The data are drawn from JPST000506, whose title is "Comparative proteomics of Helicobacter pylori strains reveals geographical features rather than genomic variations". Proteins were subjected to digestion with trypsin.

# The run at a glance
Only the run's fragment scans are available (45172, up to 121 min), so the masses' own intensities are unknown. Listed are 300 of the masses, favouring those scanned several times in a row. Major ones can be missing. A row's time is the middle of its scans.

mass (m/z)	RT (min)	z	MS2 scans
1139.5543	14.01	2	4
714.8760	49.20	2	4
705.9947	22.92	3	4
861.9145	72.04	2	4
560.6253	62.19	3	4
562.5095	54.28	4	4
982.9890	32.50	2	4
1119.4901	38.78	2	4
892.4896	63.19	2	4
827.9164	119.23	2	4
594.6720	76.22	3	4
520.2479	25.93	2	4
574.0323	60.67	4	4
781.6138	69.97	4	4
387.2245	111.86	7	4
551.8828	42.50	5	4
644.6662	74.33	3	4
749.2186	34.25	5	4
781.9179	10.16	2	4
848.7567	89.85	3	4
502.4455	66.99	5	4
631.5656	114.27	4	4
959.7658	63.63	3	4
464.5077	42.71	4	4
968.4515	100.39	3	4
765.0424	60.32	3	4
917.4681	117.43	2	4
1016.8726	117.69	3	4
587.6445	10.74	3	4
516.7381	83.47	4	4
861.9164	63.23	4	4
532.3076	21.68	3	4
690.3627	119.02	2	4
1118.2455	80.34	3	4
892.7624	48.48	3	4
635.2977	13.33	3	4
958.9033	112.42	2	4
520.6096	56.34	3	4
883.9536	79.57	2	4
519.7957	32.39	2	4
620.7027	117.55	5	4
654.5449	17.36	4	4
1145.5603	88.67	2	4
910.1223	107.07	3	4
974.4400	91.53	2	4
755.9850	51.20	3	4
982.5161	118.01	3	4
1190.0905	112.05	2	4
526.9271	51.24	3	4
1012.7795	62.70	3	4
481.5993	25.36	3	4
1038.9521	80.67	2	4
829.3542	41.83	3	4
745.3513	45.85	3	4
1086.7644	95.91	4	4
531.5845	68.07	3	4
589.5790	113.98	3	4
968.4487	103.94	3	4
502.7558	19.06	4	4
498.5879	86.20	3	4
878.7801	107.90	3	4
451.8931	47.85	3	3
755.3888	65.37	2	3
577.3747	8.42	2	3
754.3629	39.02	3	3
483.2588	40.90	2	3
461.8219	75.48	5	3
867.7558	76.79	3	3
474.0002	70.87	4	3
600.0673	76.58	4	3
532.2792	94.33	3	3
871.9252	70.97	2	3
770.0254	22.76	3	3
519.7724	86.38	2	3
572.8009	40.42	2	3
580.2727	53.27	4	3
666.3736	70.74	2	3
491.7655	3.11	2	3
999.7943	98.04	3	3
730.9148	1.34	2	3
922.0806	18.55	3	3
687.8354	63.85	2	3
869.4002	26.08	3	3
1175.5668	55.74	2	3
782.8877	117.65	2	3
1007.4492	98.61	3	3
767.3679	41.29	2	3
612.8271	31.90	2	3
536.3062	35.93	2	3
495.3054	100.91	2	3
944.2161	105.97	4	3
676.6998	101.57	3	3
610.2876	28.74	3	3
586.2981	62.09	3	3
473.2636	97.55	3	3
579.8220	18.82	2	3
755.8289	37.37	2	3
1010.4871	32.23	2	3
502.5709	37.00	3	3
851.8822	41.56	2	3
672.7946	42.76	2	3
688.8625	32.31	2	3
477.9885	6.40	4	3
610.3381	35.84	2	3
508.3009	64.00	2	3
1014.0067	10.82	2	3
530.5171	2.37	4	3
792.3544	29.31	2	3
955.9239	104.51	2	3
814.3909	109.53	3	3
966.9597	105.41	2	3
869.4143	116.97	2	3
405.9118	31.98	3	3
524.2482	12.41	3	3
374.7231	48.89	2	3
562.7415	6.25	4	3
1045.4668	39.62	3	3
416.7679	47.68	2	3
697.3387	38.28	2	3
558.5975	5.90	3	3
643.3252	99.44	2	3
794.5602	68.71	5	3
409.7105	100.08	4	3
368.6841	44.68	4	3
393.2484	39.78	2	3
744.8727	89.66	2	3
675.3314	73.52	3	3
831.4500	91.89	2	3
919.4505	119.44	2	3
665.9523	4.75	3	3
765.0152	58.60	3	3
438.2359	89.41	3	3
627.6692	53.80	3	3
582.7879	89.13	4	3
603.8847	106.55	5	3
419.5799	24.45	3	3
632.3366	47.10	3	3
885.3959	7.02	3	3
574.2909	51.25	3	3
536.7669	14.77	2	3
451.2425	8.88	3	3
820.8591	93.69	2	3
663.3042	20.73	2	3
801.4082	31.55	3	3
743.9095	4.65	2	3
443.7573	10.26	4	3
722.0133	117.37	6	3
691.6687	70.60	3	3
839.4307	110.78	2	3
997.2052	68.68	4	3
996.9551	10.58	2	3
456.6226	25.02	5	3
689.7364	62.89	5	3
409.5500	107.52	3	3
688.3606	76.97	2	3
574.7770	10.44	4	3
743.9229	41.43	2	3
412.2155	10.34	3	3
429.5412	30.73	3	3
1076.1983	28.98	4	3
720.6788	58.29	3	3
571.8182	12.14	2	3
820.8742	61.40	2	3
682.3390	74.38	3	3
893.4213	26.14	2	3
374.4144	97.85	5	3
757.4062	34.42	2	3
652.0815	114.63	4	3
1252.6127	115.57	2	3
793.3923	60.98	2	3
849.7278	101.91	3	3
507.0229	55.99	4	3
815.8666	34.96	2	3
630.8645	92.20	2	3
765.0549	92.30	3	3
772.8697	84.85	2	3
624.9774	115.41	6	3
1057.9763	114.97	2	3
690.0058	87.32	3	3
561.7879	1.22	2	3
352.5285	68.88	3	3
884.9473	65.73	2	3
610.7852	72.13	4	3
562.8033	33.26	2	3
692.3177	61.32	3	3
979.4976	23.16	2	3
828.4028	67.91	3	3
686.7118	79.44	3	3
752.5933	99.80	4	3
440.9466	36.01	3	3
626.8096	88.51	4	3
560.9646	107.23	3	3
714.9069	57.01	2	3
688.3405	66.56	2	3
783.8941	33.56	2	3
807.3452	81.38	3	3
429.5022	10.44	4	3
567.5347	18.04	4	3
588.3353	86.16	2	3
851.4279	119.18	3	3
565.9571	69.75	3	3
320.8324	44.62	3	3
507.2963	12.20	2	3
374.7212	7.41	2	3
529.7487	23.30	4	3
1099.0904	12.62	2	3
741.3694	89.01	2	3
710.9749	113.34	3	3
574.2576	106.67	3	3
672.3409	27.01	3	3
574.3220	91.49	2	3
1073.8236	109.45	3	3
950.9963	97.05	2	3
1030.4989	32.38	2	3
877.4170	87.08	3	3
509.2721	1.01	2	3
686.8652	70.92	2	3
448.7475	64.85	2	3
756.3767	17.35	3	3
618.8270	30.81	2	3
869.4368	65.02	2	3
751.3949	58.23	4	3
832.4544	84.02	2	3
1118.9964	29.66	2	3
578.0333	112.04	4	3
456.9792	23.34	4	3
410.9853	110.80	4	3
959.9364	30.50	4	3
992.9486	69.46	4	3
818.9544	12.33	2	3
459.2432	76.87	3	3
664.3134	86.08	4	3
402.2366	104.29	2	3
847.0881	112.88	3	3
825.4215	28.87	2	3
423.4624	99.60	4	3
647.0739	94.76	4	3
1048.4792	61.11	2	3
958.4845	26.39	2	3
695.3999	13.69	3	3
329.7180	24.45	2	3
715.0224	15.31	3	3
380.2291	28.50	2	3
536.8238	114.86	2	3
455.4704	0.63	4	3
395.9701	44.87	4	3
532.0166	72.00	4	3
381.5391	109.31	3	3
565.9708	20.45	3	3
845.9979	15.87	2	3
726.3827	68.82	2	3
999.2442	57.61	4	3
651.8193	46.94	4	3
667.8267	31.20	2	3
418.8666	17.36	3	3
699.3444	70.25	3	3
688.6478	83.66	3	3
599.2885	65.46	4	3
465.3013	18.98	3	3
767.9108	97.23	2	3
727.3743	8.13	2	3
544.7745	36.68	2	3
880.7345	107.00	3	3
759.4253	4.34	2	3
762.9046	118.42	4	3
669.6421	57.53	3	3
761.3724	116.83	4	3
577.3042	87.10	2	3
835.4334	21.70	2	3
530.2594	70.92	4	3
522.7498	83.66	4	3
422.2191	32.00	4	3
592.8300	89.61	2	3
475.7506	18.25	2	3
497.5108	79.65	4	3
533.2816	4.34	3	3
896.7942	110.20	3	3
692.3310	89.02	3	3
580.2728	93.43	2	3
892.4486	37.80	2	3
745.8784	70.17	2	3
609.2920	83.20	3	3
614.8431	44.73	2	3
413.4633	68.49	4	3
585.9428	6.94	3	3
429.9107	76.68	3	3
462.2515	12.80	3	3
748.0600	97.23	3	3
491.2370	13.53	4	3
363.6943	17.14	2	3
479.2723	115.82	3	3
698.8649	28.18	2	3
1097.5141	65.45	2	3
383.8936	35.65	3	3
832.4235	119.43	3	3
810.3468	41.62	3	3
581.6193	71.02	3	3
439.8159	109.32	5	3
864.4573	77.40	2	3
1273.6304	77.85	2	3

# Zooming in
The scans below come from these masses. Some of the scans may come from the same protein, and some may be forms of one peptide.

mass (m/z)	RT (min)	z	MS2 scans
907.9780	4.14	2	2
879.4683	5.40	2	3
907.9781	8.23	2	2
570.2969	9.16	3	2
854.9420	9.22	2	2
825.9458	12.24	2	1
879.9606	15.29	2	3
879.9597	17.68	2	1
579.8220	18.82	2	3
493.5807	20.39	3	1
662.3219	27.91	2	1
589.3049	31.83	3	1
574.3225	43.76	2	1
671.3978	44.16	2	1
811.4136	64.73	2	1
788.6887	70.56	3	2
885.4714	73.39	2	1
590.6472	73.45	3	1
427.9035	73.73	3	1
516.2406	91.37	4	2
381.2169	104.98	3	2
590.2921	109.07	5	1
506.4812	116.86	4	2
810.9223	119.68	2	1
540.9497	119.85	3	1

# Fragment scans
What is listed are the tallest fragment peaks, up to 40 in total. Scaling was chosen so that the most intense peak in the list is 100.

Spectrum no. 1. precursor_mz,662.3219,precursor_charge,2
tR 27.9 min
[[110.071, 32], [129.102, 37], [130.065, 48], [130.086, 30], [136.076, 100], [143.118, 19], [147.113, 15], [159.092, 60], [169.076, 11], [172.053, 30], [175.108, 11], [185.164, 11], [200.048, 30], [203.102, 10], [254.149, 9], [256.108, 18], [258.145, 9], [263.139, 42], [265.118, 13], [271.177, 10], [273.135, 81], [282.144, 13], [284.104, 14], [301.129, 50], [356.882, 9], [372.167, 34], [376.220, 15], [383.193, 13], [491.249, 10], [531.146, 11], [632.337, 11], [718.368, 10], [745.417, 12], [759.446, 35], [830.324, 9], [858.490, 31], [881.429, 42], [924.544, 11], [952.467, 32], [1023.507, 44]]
Interpreted peaks: 147.11 y1, 376.22 y3, 491.25 y4, 718.37 y6, 881.43 y7, 952.47 y8, 1023.51 y9, 301.13 b2, 372.17 b3, 129.10 y1-18, 130.09 y1-17, 258.15 y2-17, 284.10 b2-17, 273.14 a2, 136.08 Imm-Y, 159.09 Imm-W
Candidates:
1. NWAAYNLDTQK 0.99

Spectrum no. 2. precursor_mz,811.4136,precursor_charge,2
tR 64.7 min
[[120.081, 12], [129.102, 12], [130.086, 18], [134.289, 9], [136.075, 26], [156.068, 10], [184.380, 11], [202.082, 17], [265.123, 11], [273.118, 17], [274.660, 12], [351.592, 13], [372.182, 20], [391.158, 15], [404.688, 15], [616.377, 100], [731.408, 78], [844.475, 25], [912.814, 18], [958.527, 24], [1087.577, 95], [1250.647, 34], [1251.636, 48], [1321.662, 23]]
Interpreted peaks: 616.38 y5, 731.41 y6, 844.48 y7, 958.53 y8, 1087.58 y9, 1250.65 y10, 1321.66 y11, 372.18 b4, 202.08 int(SN), 273.12 int(SNA), 136.08 Imm-Y
Candidates:
1. VSNAYENLN(+0.98)NLLTR 0.95

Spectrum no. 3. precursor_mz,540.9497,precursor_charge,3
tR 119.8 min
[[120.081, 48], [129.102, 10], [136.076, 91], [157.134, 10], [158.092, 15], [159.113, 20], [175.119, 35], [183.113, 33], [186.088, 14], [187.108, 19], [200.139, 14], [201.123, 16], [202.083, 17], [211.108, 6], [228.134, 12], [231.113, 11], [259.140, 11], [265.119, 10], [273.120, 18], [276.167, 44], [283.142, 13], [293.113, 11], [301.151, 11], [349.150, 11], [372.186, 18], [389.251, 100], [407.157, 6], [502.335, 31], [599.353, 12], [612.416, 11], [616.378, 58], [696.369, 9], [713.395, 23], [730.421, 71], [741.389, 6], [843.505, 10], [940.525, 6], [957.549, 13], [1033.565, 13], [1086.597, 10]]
Compared with scan 2, this peptide measures about 0.99 Da lighter. Shared peaks include scan 2's b4 and y5. Shifted by that mass: scan 2's y6 to 730.42, y7 to 843.51, y8 to 957.55, y9 to 1086.60.
Interpreted peaks: 175.12 y1, 276.17 y2, 389.25 y3, 502.34 y4, 616.38 y5, 730.42 y6, 843.51 y7, 957.55 y8, 1086.60 y9, 187.11 b2, 301.15 b3, 372.19 b4, 158.09 y1-17, 259.14 y2-17, 599.35 y5-17, 713.40 y6-17, 940.53 y8-17, 283.14 b3-18, 159.11 a2, 186.09 int(NA), 200.14 int(NL-28), 202.08 int(SN), 228.13 int(NL), 265.12 int(YE-28), 273.12 int(SNA), 293.11 int(YE), 349.15 int(NAY), 407.16 int(YEN), 136.08 Imm-Y
Candidates:
1. VSNAYENLNNLLTR 0.99

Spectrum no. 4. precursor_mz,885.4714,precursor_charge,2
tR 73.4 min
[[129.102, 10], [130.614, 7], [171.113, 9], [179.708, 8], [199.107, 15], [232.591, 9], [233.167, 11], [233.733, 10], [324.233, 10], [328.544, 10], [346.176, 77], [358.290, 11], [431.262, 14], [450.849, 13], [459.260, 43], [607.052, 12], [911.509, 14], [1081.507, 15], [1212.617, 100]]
Interpreted peaks: 1212.62 y10, 199.11 b2, 346.18 b3, 459.26 b4, 129.10 y1-18, 171.11 a2, 431.26 a4
Candidates:
1. TPFIVPTHTLC(+57.02)LNEK 0.90

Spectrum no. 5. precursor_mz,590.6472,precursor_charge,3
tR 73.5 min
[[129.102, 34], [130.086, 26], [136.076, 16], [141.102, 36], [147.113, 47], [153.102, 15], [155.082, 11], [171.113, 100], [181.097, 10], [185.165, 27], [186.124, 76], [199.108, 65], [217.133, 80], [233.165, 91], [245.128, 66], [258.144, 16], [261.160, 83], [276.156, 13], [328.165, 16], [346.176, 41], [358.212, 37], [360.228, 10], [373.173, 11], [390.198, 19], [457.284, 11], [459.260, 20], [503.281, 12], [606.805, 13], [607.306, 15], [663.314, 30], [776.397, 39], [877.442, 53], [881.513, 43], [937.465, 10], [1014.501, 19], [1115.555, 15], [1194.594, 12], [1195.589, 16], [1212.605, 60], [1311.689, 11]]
The same neutral mass as scan 4, in a different charge state and at about the same time. The peaks in common include that scan's b2, b3, b4 and y10.
Interpreted peaks: 147.11 y1, 276.16 y2, 390.20 y3, 503.28 y4, 663.31 y5, 776.40 y6, 877.44 y7, 1014.50 y8, 1115.56 y9, 1212.61 y10, 606.81 y10(2+), 199.11 b2, 346.18 b3, 459.26 b4, 129.10 y1-18, 130.09 y1-17, 258.14 y2-18, 373.17 y3-17, 1194.59 y10-18, 181.10 b2-18, 328.17 b3-18, 171.11 a2, 217.13 int(PF-28), 233.17 int(FI-28), 245.13 int(PF), 261.16 int(FI), 358.21 int(PFI), 360.23 int(FIV), 457.28 int(PFIV), 607.31 y10(2+) 13C, 1195.59 y10-18 13C
Candidates:
1. TPFIVPTHTLC(+57.02)LNEK 0.99

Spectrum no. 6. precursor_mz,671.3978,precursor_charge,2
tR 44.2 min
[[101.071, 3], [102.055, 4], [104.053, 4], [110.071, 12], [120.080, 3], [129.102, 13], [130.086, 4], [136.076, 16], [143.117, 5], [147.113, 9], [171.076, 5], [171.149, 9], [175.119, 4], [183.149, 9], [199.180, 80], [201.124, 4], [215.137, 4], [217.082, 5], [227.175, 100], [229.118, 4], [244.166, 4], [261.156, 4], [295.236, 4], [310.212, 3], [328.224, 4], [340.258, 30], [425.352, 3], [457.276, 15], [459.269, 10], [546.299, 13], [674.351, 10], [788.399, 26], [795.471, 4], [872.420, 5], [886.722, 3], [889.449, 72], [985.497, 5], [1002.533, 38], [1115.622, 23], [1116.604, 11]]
Interpreted peaks: 175.12 y1, 459.27 y4, 546.30 y5, 674.35 y6, 788.40 y7, 889.45 y8, 1002.53 y9, 1115.62 y10, 227.18 b2, 340.26 b3, 872.42 y8-17, 985.50 y9-17, 199.18 a2, 215.14 int(IT), 310.21 int(LIT-18), 328.22 int(LIT), 101.07 Imm-Q
Candidates:
1. LLLITNQSGINR 0.99

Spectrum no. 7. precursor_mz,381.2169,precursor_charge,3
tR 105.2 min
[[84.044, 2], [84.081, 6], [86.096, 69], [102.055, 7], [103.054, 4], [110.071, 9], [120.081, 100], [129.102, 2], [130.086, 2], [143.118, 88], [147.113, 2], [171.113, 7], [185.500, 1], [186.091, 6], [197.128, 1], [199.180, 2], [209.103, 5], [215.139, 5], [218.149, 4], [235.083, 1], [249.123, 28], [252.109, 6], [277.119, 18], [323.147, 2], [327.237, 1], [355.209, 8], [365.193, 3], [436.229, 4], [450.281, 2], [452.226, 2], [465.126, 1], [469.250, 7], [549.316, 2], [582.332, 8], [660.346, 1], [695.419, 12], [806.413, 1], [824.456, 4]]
Interpreted peaks: 147.11 y1, 218.15 y2, 355.21 y3, 469.25 y4, 582.33 y5, 695.42 y6, 824.46 y7, 171.11 b2, 129.10 y1-18, 130.09 y1-17, 452.23 y4-17, 143.12 a2, 209.10 int(HA), 249.12 int(FE-28), 252.11 int(NH), 277.12 int(FE), 323.15 int(NHA), 365.19 int(LNH), 436.23 int(LNHA), 84.04 Imm-E-18, 84.08 Imm-K-17, 86.10 Imm-L/I, 102.06 Imm-E, 110.07 Imm-H, 120.08 Imm-F
Candidates:
1. GIFELLNHAK 0.99

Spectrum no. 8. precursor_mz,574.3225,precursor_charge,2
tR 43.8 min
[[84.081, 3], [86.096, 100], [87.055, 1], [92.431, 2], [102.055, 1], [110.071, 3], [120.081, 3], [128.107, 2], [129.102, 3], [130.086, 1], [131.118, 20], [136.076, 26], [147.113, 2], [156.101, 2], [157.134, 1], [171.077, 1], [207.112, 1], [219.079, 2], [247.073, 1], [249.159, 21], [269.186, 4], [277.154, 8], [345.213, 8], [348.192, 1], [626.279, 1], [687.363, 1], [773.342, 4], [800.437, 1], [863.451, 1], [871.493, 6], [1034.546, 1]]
Interpreted peaks: 147.11 y1, 687.36 y6, 800.44 y7, 871.49 y8, 1034.55 y9, 277.15 b2, 348.19 b3, 129.10 y1-18, 130.09 y1-17, 249.16 a2, 84.08 Imm-K-17, 86.10 Imm-L/I, 87.06 Imm-N, 102.06 Imm-E, 136.08 Imm-Y
Candidates:
1. IYALENLPSK 0.99

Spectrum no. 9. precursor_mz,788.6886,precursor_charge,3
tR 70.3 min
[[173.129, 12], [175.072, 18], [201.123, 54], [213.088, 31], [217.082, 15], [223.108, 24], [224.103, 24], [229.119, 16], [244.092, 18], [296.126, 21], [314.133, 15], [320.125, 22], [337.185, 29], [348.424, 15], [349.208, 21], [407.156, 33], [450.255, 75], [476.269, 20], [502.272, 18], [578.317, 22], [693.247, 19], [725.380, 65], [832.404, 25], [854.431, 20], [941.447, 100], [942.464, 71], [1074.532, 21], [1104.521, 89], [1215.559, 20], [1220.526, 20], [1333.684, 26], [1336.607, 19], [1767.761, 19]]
Interpreted peaks: 349.21 y3, 450.26 y4, 578.32 y5, 725.38 y6, 854.43 y7, 941.45 y8, 1104.52 y9, 175.07 b2, 1215.56 y10-17, 320.13 b3-18, 407.16 b4-18, 173.13 int(SL-28), 201.12 int(SL), 217.08 int(SE), 244.09 int(NE)
Candidates:
1. SSYSYSLNETQYSEFQTTTK 0.60
2. SSYSYSINETQYSEFQTTTK 0.25

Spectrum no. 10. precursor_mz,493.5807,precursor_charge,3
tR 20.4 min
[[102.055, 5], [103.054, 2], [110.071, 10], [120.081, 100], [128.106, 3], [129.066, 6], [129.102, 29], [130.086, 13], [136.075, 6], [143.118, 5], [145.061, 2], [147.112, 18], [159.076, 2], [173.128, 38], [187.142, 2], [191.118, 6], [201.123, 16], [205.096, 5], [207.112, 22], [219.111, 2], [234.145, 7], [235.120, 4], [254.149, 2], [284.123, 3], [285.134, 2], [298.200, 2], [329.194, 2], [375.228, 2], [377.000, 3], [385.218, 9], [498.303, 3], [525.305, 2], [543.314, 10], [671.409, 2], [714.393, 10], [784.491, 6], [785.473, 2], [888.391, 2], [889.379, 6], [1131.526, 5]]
Interpreted peaks: 147.11 y1, 234.15 y2, 714.39 y6, 201.12 b2, 129.10 y1-18, 130.09 y1-17, 173.13 a2, 145.06 int(GS), 159.08 int(SA), 205.10 int(FG), 235.12 int(PH), 285.13 int(HF), 110.07 Imm-H, 120.08 Imm-F
Candidates:
1. ISFGSDSAPHFVSK 0.90

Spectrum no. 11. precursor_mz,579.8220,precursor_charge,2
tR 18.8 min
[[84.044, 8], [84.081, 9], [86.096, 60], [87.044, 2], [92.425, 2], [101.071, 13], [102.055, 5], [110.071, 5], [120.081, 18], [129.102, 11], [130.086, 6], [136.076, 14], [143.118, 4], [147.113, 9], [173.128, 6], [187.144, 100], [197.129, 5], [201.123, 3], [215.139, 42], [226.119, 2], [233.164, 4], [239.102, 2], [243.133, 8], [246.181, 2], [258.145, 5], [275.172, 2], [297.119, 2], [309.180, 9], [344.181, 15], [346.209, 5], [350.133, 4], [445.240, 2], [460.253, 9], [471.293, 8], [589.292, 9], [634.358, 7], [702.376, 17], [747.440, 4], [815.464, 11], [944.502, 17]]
Interpreted peaks: 147.11 y1, 275.17 y2, 346.21 y3, 460.25 y4, 589.29 y5, 702.38 y6, 815.46 y7, 944.50 y8, 215.14 b2, 344.18 b3, 129.10 y1-18, 130.09 y1-17, 258.15 y2-17, 197.13 b2-18, 187.14 a2, 243.13 int(LE), 84.04 Imm-E-18, 84.08 Imm-K-17, 86.10 Imm-L/I, 101.07 Imm-Q, 102.06 Imm-E
Candidates:
1. TLEILENAQK 0.99

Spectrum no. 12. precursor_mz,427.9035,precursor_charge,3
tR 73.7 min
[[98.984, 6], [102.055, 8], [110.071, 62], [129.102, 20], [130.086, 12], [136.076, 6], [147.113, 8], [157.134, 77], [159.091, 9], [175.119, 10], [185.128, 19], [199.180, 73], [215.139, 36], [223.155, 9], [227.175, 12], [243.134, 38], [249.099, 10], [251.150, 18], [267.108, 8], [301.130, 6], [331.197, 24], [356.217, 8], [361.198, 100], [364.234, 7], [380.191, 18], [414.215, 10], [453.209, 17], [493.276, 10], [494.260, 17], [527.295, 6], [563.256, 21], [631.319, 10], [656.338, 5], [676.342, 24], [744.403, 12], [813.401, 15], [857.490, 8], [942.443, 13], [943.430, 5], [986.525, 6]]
Interpreted peaks: 175.12 y1, 361.20 y2, 563.26 y4, 676.34 y5, 813.40 y6, 942.44 y7, 227.18 b2, 199.18 a2, 215.14 int(IE-28), 223.16 int(HL-28), 243.13 int(IE), 249.10 int(EH-18), 251.15 int(HL), 267.11 int(EH), 356.22 int(IIE), 380.19 int(IEH), 453.21 int(HLSD), 493.28 int(IIEH), 102.06 Imm-E, 110.07 Imm-H, 159.09 Imm-W
Candidates:
1. IIIEHLSDWR 0.99
Probable second peptide in the scan: ALLEIIHYPSK, 3+, precursor 428.58. Ions: 147.11 y1, 185.13 b2, 331.20 y3, 494.26 y4, 631.32 y5, 744.40 y6, 857.49 y7, 986.53 y8

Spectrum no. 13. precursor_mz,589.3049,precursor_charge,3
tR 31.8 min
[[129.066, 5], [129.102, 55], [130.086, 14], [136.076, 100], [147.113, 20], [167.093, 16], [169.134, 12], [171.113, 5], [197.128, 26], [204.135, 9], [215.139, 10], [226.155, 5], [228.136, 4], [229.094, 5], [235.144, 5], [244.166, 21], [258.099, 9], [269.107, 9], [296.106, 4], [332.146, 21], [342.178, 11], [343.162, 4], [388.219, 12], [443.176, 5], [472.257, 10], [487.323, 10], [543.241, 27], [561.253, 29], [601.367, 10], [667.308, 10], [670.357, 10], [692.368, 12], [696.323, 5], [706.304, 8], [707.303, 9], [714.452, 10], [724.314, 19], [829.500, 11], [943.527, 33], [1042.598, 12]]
Interpreted peaks: 147.11 y1, 487.32 y4, 244.17 y4(2+), 601.37 y5, 714.45 y6, 943.53 y8, 472.26 y8(2+), 1042.60 y9, 332.15 b2, 561.25 b4, 724.31 b5, 129.10 y1-18, 130.09 y1-17, 443.18 b3-17, 543.24 b4-18, 706.30 b5-18, 167.09 a1, 696.32 a5, 228.14 int(NL), 229.09 int(NN), 342.18 int(NLN), 343.16 int(DNL), 136.08 Imm-Y
Candidates:
1. (+57.02)-HHQTYVDNLNNLIK 0.50
2. HH(+57.02)QTYVDNLNNLIK 0.15
3. H(+57.02)HQTYVDNLNNLIK 0.10

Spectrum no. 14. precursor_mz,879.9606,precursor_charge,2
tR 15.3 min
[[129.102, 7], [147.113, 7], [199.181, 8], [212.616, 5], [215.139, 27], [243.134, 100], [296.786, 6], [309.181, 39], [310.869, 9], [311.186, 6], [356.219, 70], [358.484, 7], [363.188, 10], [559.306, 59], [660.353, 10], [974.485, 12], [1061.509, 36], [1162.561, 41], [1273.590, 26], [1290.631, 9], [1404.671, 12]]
Interpreted peaks: 147.11 y1, 363.19 y3, 559.31 y5, 660.35 y6, 974.49 y9, 1061.51 y10, 1162.56 y11, 1290.63 y12, 243.13 b2, 356.22 b3, 129.10 y1-18, 1273.59 y12-17, 215.14 a2
Candidates:
1. IEIIQTSN(+0.98)AQTPVTDK 0.65
2. IEILQTSN(+0.98)AQTPVTDK 0.20
3. IEIIQTSNAQ(+0.98)TPVTDK 0.15

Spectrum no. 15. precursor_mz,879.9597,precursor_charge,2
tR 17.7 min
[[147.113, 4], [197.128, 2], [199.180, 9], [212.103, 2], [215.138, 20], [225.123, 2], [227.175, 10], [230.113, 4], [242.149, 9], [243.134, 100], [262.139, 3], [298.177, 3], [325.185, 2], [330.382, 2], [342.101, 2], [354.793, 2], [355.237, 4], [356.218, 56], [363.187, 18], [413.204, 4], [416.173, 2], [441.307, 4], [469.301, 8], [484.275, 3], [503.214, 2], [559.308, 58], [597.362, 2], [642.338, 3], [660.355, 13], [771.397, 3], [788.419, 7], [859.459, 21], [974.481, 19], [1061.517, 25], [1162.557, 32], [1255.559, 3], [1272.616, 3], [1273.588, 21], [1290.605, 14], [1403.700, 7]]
Interpreted peaks: 147.11 y1, 262.14 y2, 363.19 y3, 559.31 y5, 660.36 y6, 788.42 y7, 859.46 y8, 974.48 y9, 1061.52 y10, 1162.56 y11, 1290.61 y12, 1403.70 y13, 243.13 b2, 356.22 b3, 469.30 b4, 597.36 b5, 1272.62 y12-18, 1273.59 y12-17, 225.12 b2-18, 215.14 a2, 441.31 a4, 197.13 int(PV), 199.18 int(II-28), 212.10 int(QT-18), 227.18 int(II), 230.11 int(QT), 242.15 int(IQ), 298.18 int(TPV), 355.24 int(IIQ), 413.20 int(PVTD), 484.28 int(EIIQ)
Candidates:
1. IEIIQTSN(+0.98)AQTPVTDK 0.75
2. IEILQTSN(+0.98)AQTPVTDK 0.25

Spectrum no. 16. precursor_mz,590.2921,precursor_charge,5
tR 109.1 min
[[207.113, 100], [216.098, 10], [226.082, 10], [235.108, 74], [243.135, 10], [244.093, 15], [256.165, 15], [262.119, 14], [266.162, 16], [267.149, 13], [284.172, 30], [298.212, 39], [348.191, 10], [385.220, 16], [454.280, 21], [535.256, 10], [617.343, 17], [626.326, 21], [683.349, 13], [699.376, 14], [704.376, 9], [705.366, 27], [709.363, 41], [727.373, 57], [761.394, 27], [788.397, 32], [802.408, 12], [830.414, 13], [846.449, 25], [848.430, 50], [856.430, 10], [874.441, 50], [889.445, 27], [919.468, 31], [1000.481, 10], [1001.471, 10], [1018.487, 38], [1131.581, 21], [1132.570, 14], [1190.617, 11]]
Interpreted peaks: 284.17 y2, 454.28 y4, 617.34 y5, 704.38 y6, 761.39 y7, 848.43 y8, 919.47 y9, 1190.62 y12, 385.22 b3, 626.33 b6, 727.37 b7, 874.44 b8, 266.16 y2-18, 267.15 y2-17, 830.41 y8-18, 709.36 b7-18, 856.43 b8-18, 699.38 a7, 846.45 a8, 216.10 int(ASG), 226.08 int(NE-18), 244.09 int(NE), 262.12 int(FN)
Candidates:
1. DLRPSGTFFNEQDIHASIASGSYGIHK 0.90

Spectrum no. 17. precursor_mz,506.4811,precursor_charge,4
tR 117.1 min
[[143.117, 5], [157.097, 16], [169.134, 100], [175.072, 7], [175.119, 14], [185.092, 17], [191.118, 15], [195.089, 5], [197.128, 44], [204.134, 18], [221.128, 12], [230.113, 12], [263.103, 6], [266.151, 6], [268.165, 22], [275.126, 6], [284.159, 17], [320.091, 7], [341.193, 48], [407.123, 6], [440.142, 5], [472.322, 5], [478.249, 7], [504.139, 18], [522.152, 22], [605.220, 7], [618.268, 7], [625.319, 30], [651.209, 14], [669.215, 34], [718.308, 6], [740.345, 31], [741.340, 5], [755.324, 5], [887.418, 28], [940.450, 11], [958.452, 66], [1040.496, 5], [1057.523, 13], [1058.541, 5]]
Interpreted peaks: 204.13 y2, 341.19 y3, 478.25 y4, 625.32 y5, 740.35 y6, 887.42 y7, 958.45 y8, 1057.52 y9, 407.12 b4, 522.15 b5, 669.22 b6, 940.45 y8-18, 1040.50 y9-17, 504.14 b5-18, 605.22 b6-64, 651.21 b6-18, 718.31 b7-64, 175.07 a2, 157.10 int(SP-28), 169.13 int(PV-28), 185.09 int(SP), 195.09 int(HG), 197.13 int(PV), 263.10 int(DF), 266.15 int(SPV-18), 268.17 int(PVA), 275.13 int(HH), 284.16 int(SPV), 320.09 int(M(+15.99)GD)
Candidates:
1. DSM(+15.99)GDFLSPVAFDFHHGK 0.99

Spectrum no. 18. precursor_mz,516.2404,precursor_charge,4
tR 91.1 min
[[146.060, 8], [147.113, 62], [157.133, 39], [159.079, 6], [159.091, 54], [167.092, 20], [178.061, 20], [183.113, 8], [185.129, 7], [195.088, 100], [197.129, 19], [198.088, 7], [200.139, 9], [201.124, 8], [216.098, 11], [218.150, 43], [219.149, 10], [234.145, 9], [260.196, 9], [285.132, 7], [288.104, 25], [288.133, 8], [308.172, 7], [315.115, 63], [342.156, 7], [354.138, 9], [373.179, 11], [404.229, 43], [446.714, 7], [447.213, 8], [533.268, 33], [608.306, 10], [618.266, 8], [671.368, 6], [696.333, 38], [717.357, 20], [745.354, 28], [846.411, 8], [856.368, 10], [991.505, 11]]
Interpreted peaks: 147.11 y1, 218.15 y2, 404.23 y3, 533.27 y4, 696.33 y5, 856.37 y6, 195.09 b2, 308.17 b3, 745.35 b6, 373.18 b6(2+), 446.71 b7(2+), 200.14 y2-18, 201.12 y2-17, 167.09 a2, 717.36 a6, 198.09 int(SQ-18), 216.10 int(SQ), 285.13 int(HF), 159.09 Imm-W, 447.21 b7(2+) 13C
Candidates:
1. GHINWHFVSQC(+57.02)YEWAK 0.99

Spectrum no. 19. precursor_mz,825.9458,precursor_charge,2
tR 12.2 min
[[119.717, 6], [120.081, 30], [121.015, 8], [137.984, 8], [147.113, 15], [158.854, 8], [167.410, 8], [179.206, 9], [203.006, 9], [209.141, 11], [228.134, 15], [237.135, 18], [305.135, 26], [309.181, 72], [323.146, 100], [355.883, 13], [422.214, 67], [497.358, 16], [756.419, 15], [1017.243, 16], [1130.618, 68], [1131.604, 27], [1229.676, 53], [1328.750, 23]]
Interpreted peaks: 147.11 y1, 1130.62 y10, 1229.68 y11, 1328.75 y12, 323.15 b3, 422.21 b4, 305.14 b3-18, 209.14 int(HV-28), 228.13 int(NI), 237.14 int(HV)
Candidates:
1. NAHVVALEESNINLK 0.90

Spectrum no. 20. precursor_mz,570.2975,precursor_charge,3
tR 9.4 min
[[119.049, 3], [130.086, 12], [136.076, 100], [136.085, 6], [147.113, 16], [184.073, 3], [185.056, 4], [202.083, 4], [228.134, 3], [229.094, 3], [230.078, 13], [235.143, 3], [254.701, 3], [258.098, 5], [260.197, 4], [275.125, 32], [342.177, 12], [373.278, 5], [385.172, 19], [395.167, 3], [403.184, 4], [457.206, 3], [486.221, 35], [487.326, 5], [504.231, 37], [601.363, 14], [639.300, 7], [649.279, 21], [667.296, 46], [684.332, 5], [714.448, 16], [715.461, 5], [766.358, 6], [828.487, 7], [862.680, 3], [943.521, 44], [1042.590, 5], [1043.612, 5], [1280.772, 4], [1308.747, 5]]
Interpreted peaks: 147.11 y1, 260.20 y2, 373.28 y3, 487.33 y4, 601.36 y5, 714.45 y6, 828.49 y7, 943.52 y8, 1042.59 y9, 275.13 b2, 403.18 b3, 504.23 b4, 667.30 b5, 766.36 b6, 130.09 y1-17, 385.17 b3-18, 486.22 b4-18, 649.28 b5-18, 639.30 a5, 202.08 int(DN-28), 228.13 int(NL), 229.09 int(NN), 230.08 int(DN), 342.18 int(NLN), 457.21 int(DNLN), 136.08 Imm-Y
Candidates:
1. HHQTYVDNLNNLIK 0.99

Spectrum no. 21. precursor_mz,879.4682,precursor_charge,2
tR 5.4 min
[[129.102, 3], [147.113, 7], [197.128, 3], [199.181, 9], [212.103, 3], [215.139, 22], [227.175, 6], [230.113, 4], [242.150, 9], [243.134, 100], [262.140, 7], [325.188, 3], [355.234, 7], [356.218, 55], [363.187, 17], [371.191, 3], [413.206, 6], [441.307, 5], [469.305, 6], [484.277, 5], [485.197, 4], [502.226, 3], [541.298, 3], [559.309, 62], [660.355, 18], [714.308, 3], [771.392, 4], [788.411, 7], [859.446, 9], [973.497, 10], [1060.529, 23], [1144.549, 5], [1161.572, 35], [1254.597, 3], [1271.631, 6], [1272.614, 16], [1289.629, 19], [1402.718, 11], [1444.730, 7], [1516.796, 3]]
Interpreted peaks: 147.11 y1, 262.14 y2, 363.19 y3, 559.31 y5, 660.36 y6, 788.41 y7, 859.45 y8, 973.50 y9, 1060.53 y10, 1161.57 y11, 1289.63 y12, 1402.72 y13, 243.13 b2, 356.22 b3, 469.31 b4, 129.10 y1-18, 541.30 y5-18, 771.39 y7-17, 1144.55 y11-17, 1271.63 y12-18, 1272.61 y12-17, 215.14 a2, 441.31 a4, 197.13 int(PV), 199.18 int(II-28), 212.10 int(QT-18), 227.18 int(II), 230.11 int(QT), 242.15 int(IQ), 355.23 int(IIQ), 413.21 int(PVTD), 484.28 int(EIIQ)
Candidates:
1. IEIIQTSNAQTPVTDK 0.65
2. IEILQTSNAQTPVTDK 0.35

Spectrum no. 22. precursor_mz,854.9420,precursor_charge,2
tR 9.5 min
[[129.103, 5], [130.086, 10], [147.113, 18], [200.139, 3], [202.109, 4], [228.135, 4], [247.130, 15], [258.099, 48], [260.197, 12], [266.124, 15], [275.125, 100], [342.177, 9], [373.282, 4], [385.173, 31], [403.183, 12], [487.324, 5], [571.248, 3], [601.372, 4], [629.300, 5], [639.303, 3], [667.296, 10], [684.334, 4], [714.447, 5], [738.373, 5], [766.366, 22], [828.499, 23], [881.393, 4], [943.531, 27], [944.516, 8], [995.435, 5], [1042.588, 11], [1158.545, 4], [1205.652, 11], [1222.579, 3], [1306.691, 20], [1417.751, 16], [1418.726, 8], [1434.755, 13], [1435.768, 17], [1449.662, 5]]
The same neutral mass as scan 20, at another charge and at about the same time. Recurring here: scan 20's y2, y3, y4, y5, y6, y7, y8 and y9.
Interpreted peaks: 147.11 y1, 260.20 y2, 373.28 y3, 487.32 y4, 601.37 y5, 714.45 y6, 828.50 y7, 943.53 y8, 1042.59 y9, 1205.65 y10, 1306.69 y11, 1434.76 y12, 275.13 b2, 403.18 b3, 667.30 b5, 766.37 b6, 881.39 b7, 995.44 b8, 1222.58 b10, 129.10 y1-18, 130.09 y1-17, 1417.75 y12-17, 385.17 b3-18, 247.13 a2, 639.30 a5, 738.37 a6, 200.14 int(NL-28), 228.14 int(NL), 266.12 int(HQ), 342.18 int(NLN), 1435.77 y12 13C
Candidates:
1. HHQTYVDNLNNLIK 0.99

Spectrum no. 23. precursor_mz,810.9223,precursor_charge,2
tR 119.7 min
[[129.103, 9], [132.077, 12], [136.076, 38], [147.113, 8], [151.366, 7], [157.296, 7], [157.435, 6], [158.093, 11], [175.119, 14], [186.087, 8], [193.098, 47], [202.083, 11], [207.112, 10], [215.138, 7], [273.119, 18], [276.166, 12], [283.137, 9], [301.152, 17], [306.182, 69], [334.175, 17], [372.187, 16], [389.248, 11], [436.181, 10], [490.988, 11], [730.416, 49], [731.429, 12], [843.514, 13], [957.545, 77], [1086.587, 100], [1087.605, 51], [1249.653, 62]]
Same neutral mass as scan 3, in a different charge state and at about the same time. The peaks in common include scan 3's b3, b4, y1, y2, y3, y6, y8 and y9.
Interpreted peaks: 175.12 y1, 276.17 y2, 389.25 y3, 730.42 y6, 957.55 y8, 1086.59 y9, 1249.65 y10, 301.15 b3, 372.19 b4, 158.09 y1-17, 283.14 b3-18, 186.09 int(NA), 202.08 int(SN), 215.14 int(LT), 273.12 int(SNA), 436.18 int(SNAY), 136.08 Imm-Y
Candidates:
1. VSNAYENLNNLLTR 0.99

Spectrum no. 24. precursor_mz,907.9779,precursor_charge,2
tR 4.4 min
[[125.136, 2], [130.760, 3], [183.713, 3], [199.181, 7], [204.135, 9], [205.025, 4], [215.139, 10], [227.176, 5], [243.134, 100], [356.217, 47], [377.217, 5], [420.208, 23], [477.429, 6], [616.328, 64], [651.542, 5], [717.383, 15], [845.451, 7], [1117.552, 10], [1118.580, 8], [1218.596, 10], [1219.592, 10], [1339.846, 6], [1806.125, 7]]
Interpreted peaks: 204.14 y1, 420.21 y3, 616.33 y5, 717.38 y6, 845.45 y7, 1117.55 y10, 1218.60 y11, 243.13 b2, 356.22 b3, 215.14 a2, 199.18 int(II-28), 227.18 int(II), 1219.59 y11 13C
Candidates:
1. IEIIQTSNAQTPVTDK(+57.02) 0.35
2. IEIIQTSNAQTPVTD(+57.02)K 0.30
3. IEILQTSNAQTPVTD(+57.02)K 0.10

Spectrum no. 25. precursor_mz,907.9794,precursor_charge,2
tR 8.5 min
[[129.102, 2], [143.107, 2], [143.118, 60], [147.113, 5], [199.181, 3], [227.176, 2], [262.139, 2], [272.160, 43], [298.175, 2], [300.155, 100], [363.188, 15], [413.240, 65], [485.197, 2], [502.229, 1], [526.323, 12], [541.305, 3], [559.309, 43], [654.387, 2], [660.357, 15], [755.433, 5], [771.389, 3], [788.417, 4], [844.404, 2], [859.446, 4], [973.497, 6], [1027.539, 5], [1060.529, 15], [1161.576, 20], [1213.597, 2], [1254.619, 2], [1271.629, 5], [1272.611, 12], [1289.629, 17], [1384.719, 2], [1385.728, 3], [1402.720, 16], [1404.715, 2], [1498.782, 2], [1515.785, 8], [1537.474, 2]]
Interpreted peaks: 147.11 y1, 262.14 y2, 363.19 y3, 559.31 y5, 660.36 y6, 788.42 y7, 859.45 y8, 973.50 y9, 1060.53 y10, 1161.58 y11, 1289.63 y12, 1402.72 y13, 300.16 b2, 413.24 b3, 526.32 b4, 654.39 b5, 755.43 b6, 1027.54 b9, 129.10 y1-18, 771.39 y7-17, 1271.63 y12-18, 1272.61 y12-17, 1384.72 y13-18, 1498.78 y14-17, 143.12 a1, 272.16 a2, 199.18 int(II-28), 227.18 int(II), 298.18 int(TPV), 1385.73 y13-18 13C
Candidates:
1. (+57.02)-IEIIQTSNAQTPVTDK 0.50
2. (+57.02)-IEILQTSNAQTPVTDK 0.15
3. IE(+57.02)IIQTSNAQTPVTDK 0.10

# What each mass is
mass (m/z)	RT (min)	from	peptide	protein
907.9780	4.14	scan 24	IEIIQTSNAQTPVTDK(+57.02) (only a guess)	sodB, if the peptide is right
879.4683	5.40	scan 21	IEIIQTSNAQTPVTDK (I or L uncertain)	sodB
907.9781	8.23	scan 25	(+57.02)-IEIIQTSNAQTPVTDK (only a guess)	sodB, if the peptide is right
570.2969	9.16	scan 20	HHQTYVDNLNNLIK	sodB (or a close relative)
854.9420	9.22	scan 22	HHQTYVDNLNNLIK	sodB (or a close relative)
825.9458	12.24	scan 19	NAHVVALEESNINLK	ubiX
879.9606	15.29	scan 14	IEIIQTSN(+0.98)AQTPVTDK (site uncertain)	sodB
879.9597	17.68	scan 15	IEIIQTSN(+0.98)AQTPVTDK (I or L uncertain)	sodB
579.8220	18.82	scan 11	TLEILENAQK	pyrC
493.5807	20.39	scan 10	ISFGSDSAPHFVSK	pyrC
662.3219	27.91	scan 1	NWAAYNLDTQK	sodB
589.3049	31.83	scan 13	(+57.02)-HHQTYVDNLNNLIK (only a guess)	sodB (or a close relative), if the peptide is right
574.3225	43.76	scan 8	IYALENLPSK	pyrC
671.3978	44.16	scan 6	LLLITNQSGINR	D,D-heptose 1,7-bisphosphate phosphatase (A0A496JBH8)
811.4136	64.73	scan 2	VSNAYENLN(+0.98)NLLTR	SabA N-terminal extracellular adhesion domain-containing protein (A0ABD6QXU5)
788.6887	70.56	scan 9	SSYSYSLNETQYSEFQTTTK (I or L uncertain)	SabA N-terminal extracellular adhesion domain-containing protein (A0ABD6QXU5)
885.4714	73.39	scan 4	TPFIVPTHTLC(+57.02)LNEK	a variant or close relative of pyrC
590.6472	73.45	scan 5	TPFIVPTHTLC(+57.02)LNEK	a variant or close relative of pyrC
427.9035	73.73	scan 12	IIIEHLSDWR	pyrC
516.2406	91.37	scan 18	GHINWHFVSQC(+57.02)YEWAK	sodB
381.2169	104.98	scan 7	GIFELLNHAK	D,D-heptose 1,7-bisphosphate phosphatase (A0A496JBH8)
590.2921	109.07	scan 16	DLRPSGTFFNEQDIHASIASGSYGIHK	ubiX
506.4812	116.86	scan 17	DSM(+15.99)GDFLSPVAFDFHHGK	sodB
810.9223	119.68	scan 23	VSNAYENLNNLLTR	SabA N-terminal extracellular adhesion domain-containing protein (A0ABD6QXU5)
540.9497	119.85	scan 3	VSNAYENLNNLLTR	SabA N-terminal extracellular adhesion domain-containing protein (A0ABD6QXU5)

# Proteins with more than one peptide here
- Scans 1, 14, 15, 17, 18, 20, 21 and 22: 5 peptides of Superoxide dismutase [Fe] (sodB, P43312). These scans cover residues 12-43, 122-148 and 179-194 of its 213 residues. 1 of the peptides could also come from a close relative. Scans 13, 24 and 25 may belong here too.
- Scans 2, 3, 9 and 23: 2 peptides of SabA N-terminal extracellular adhesion domain-containing protein (B0X56_03170, A0ABD6QXU5). These scans cover residues 45-58 and 280-299 of its 483 residues.
- Scans 4, 5, 8, 10, 11 and 12: 5 peptides of Dihydroorotase (pyrC, A0AAW8XDN3) or of its close relatives.
- Scans 6 and 7: 2 peptides of D,D-heptose 1,7-bisphosphate phosphatase (DD776_04635, A0A496JBH8). These scans cover residues 33-42 and 48-59 of its 173 residues.
- Scans 16 and 19: 2 peptides of Flavin prenyltransferase UbiX (ubiX, O26011). These scans cover residues 36-50 and 55-81 of its 187 residues.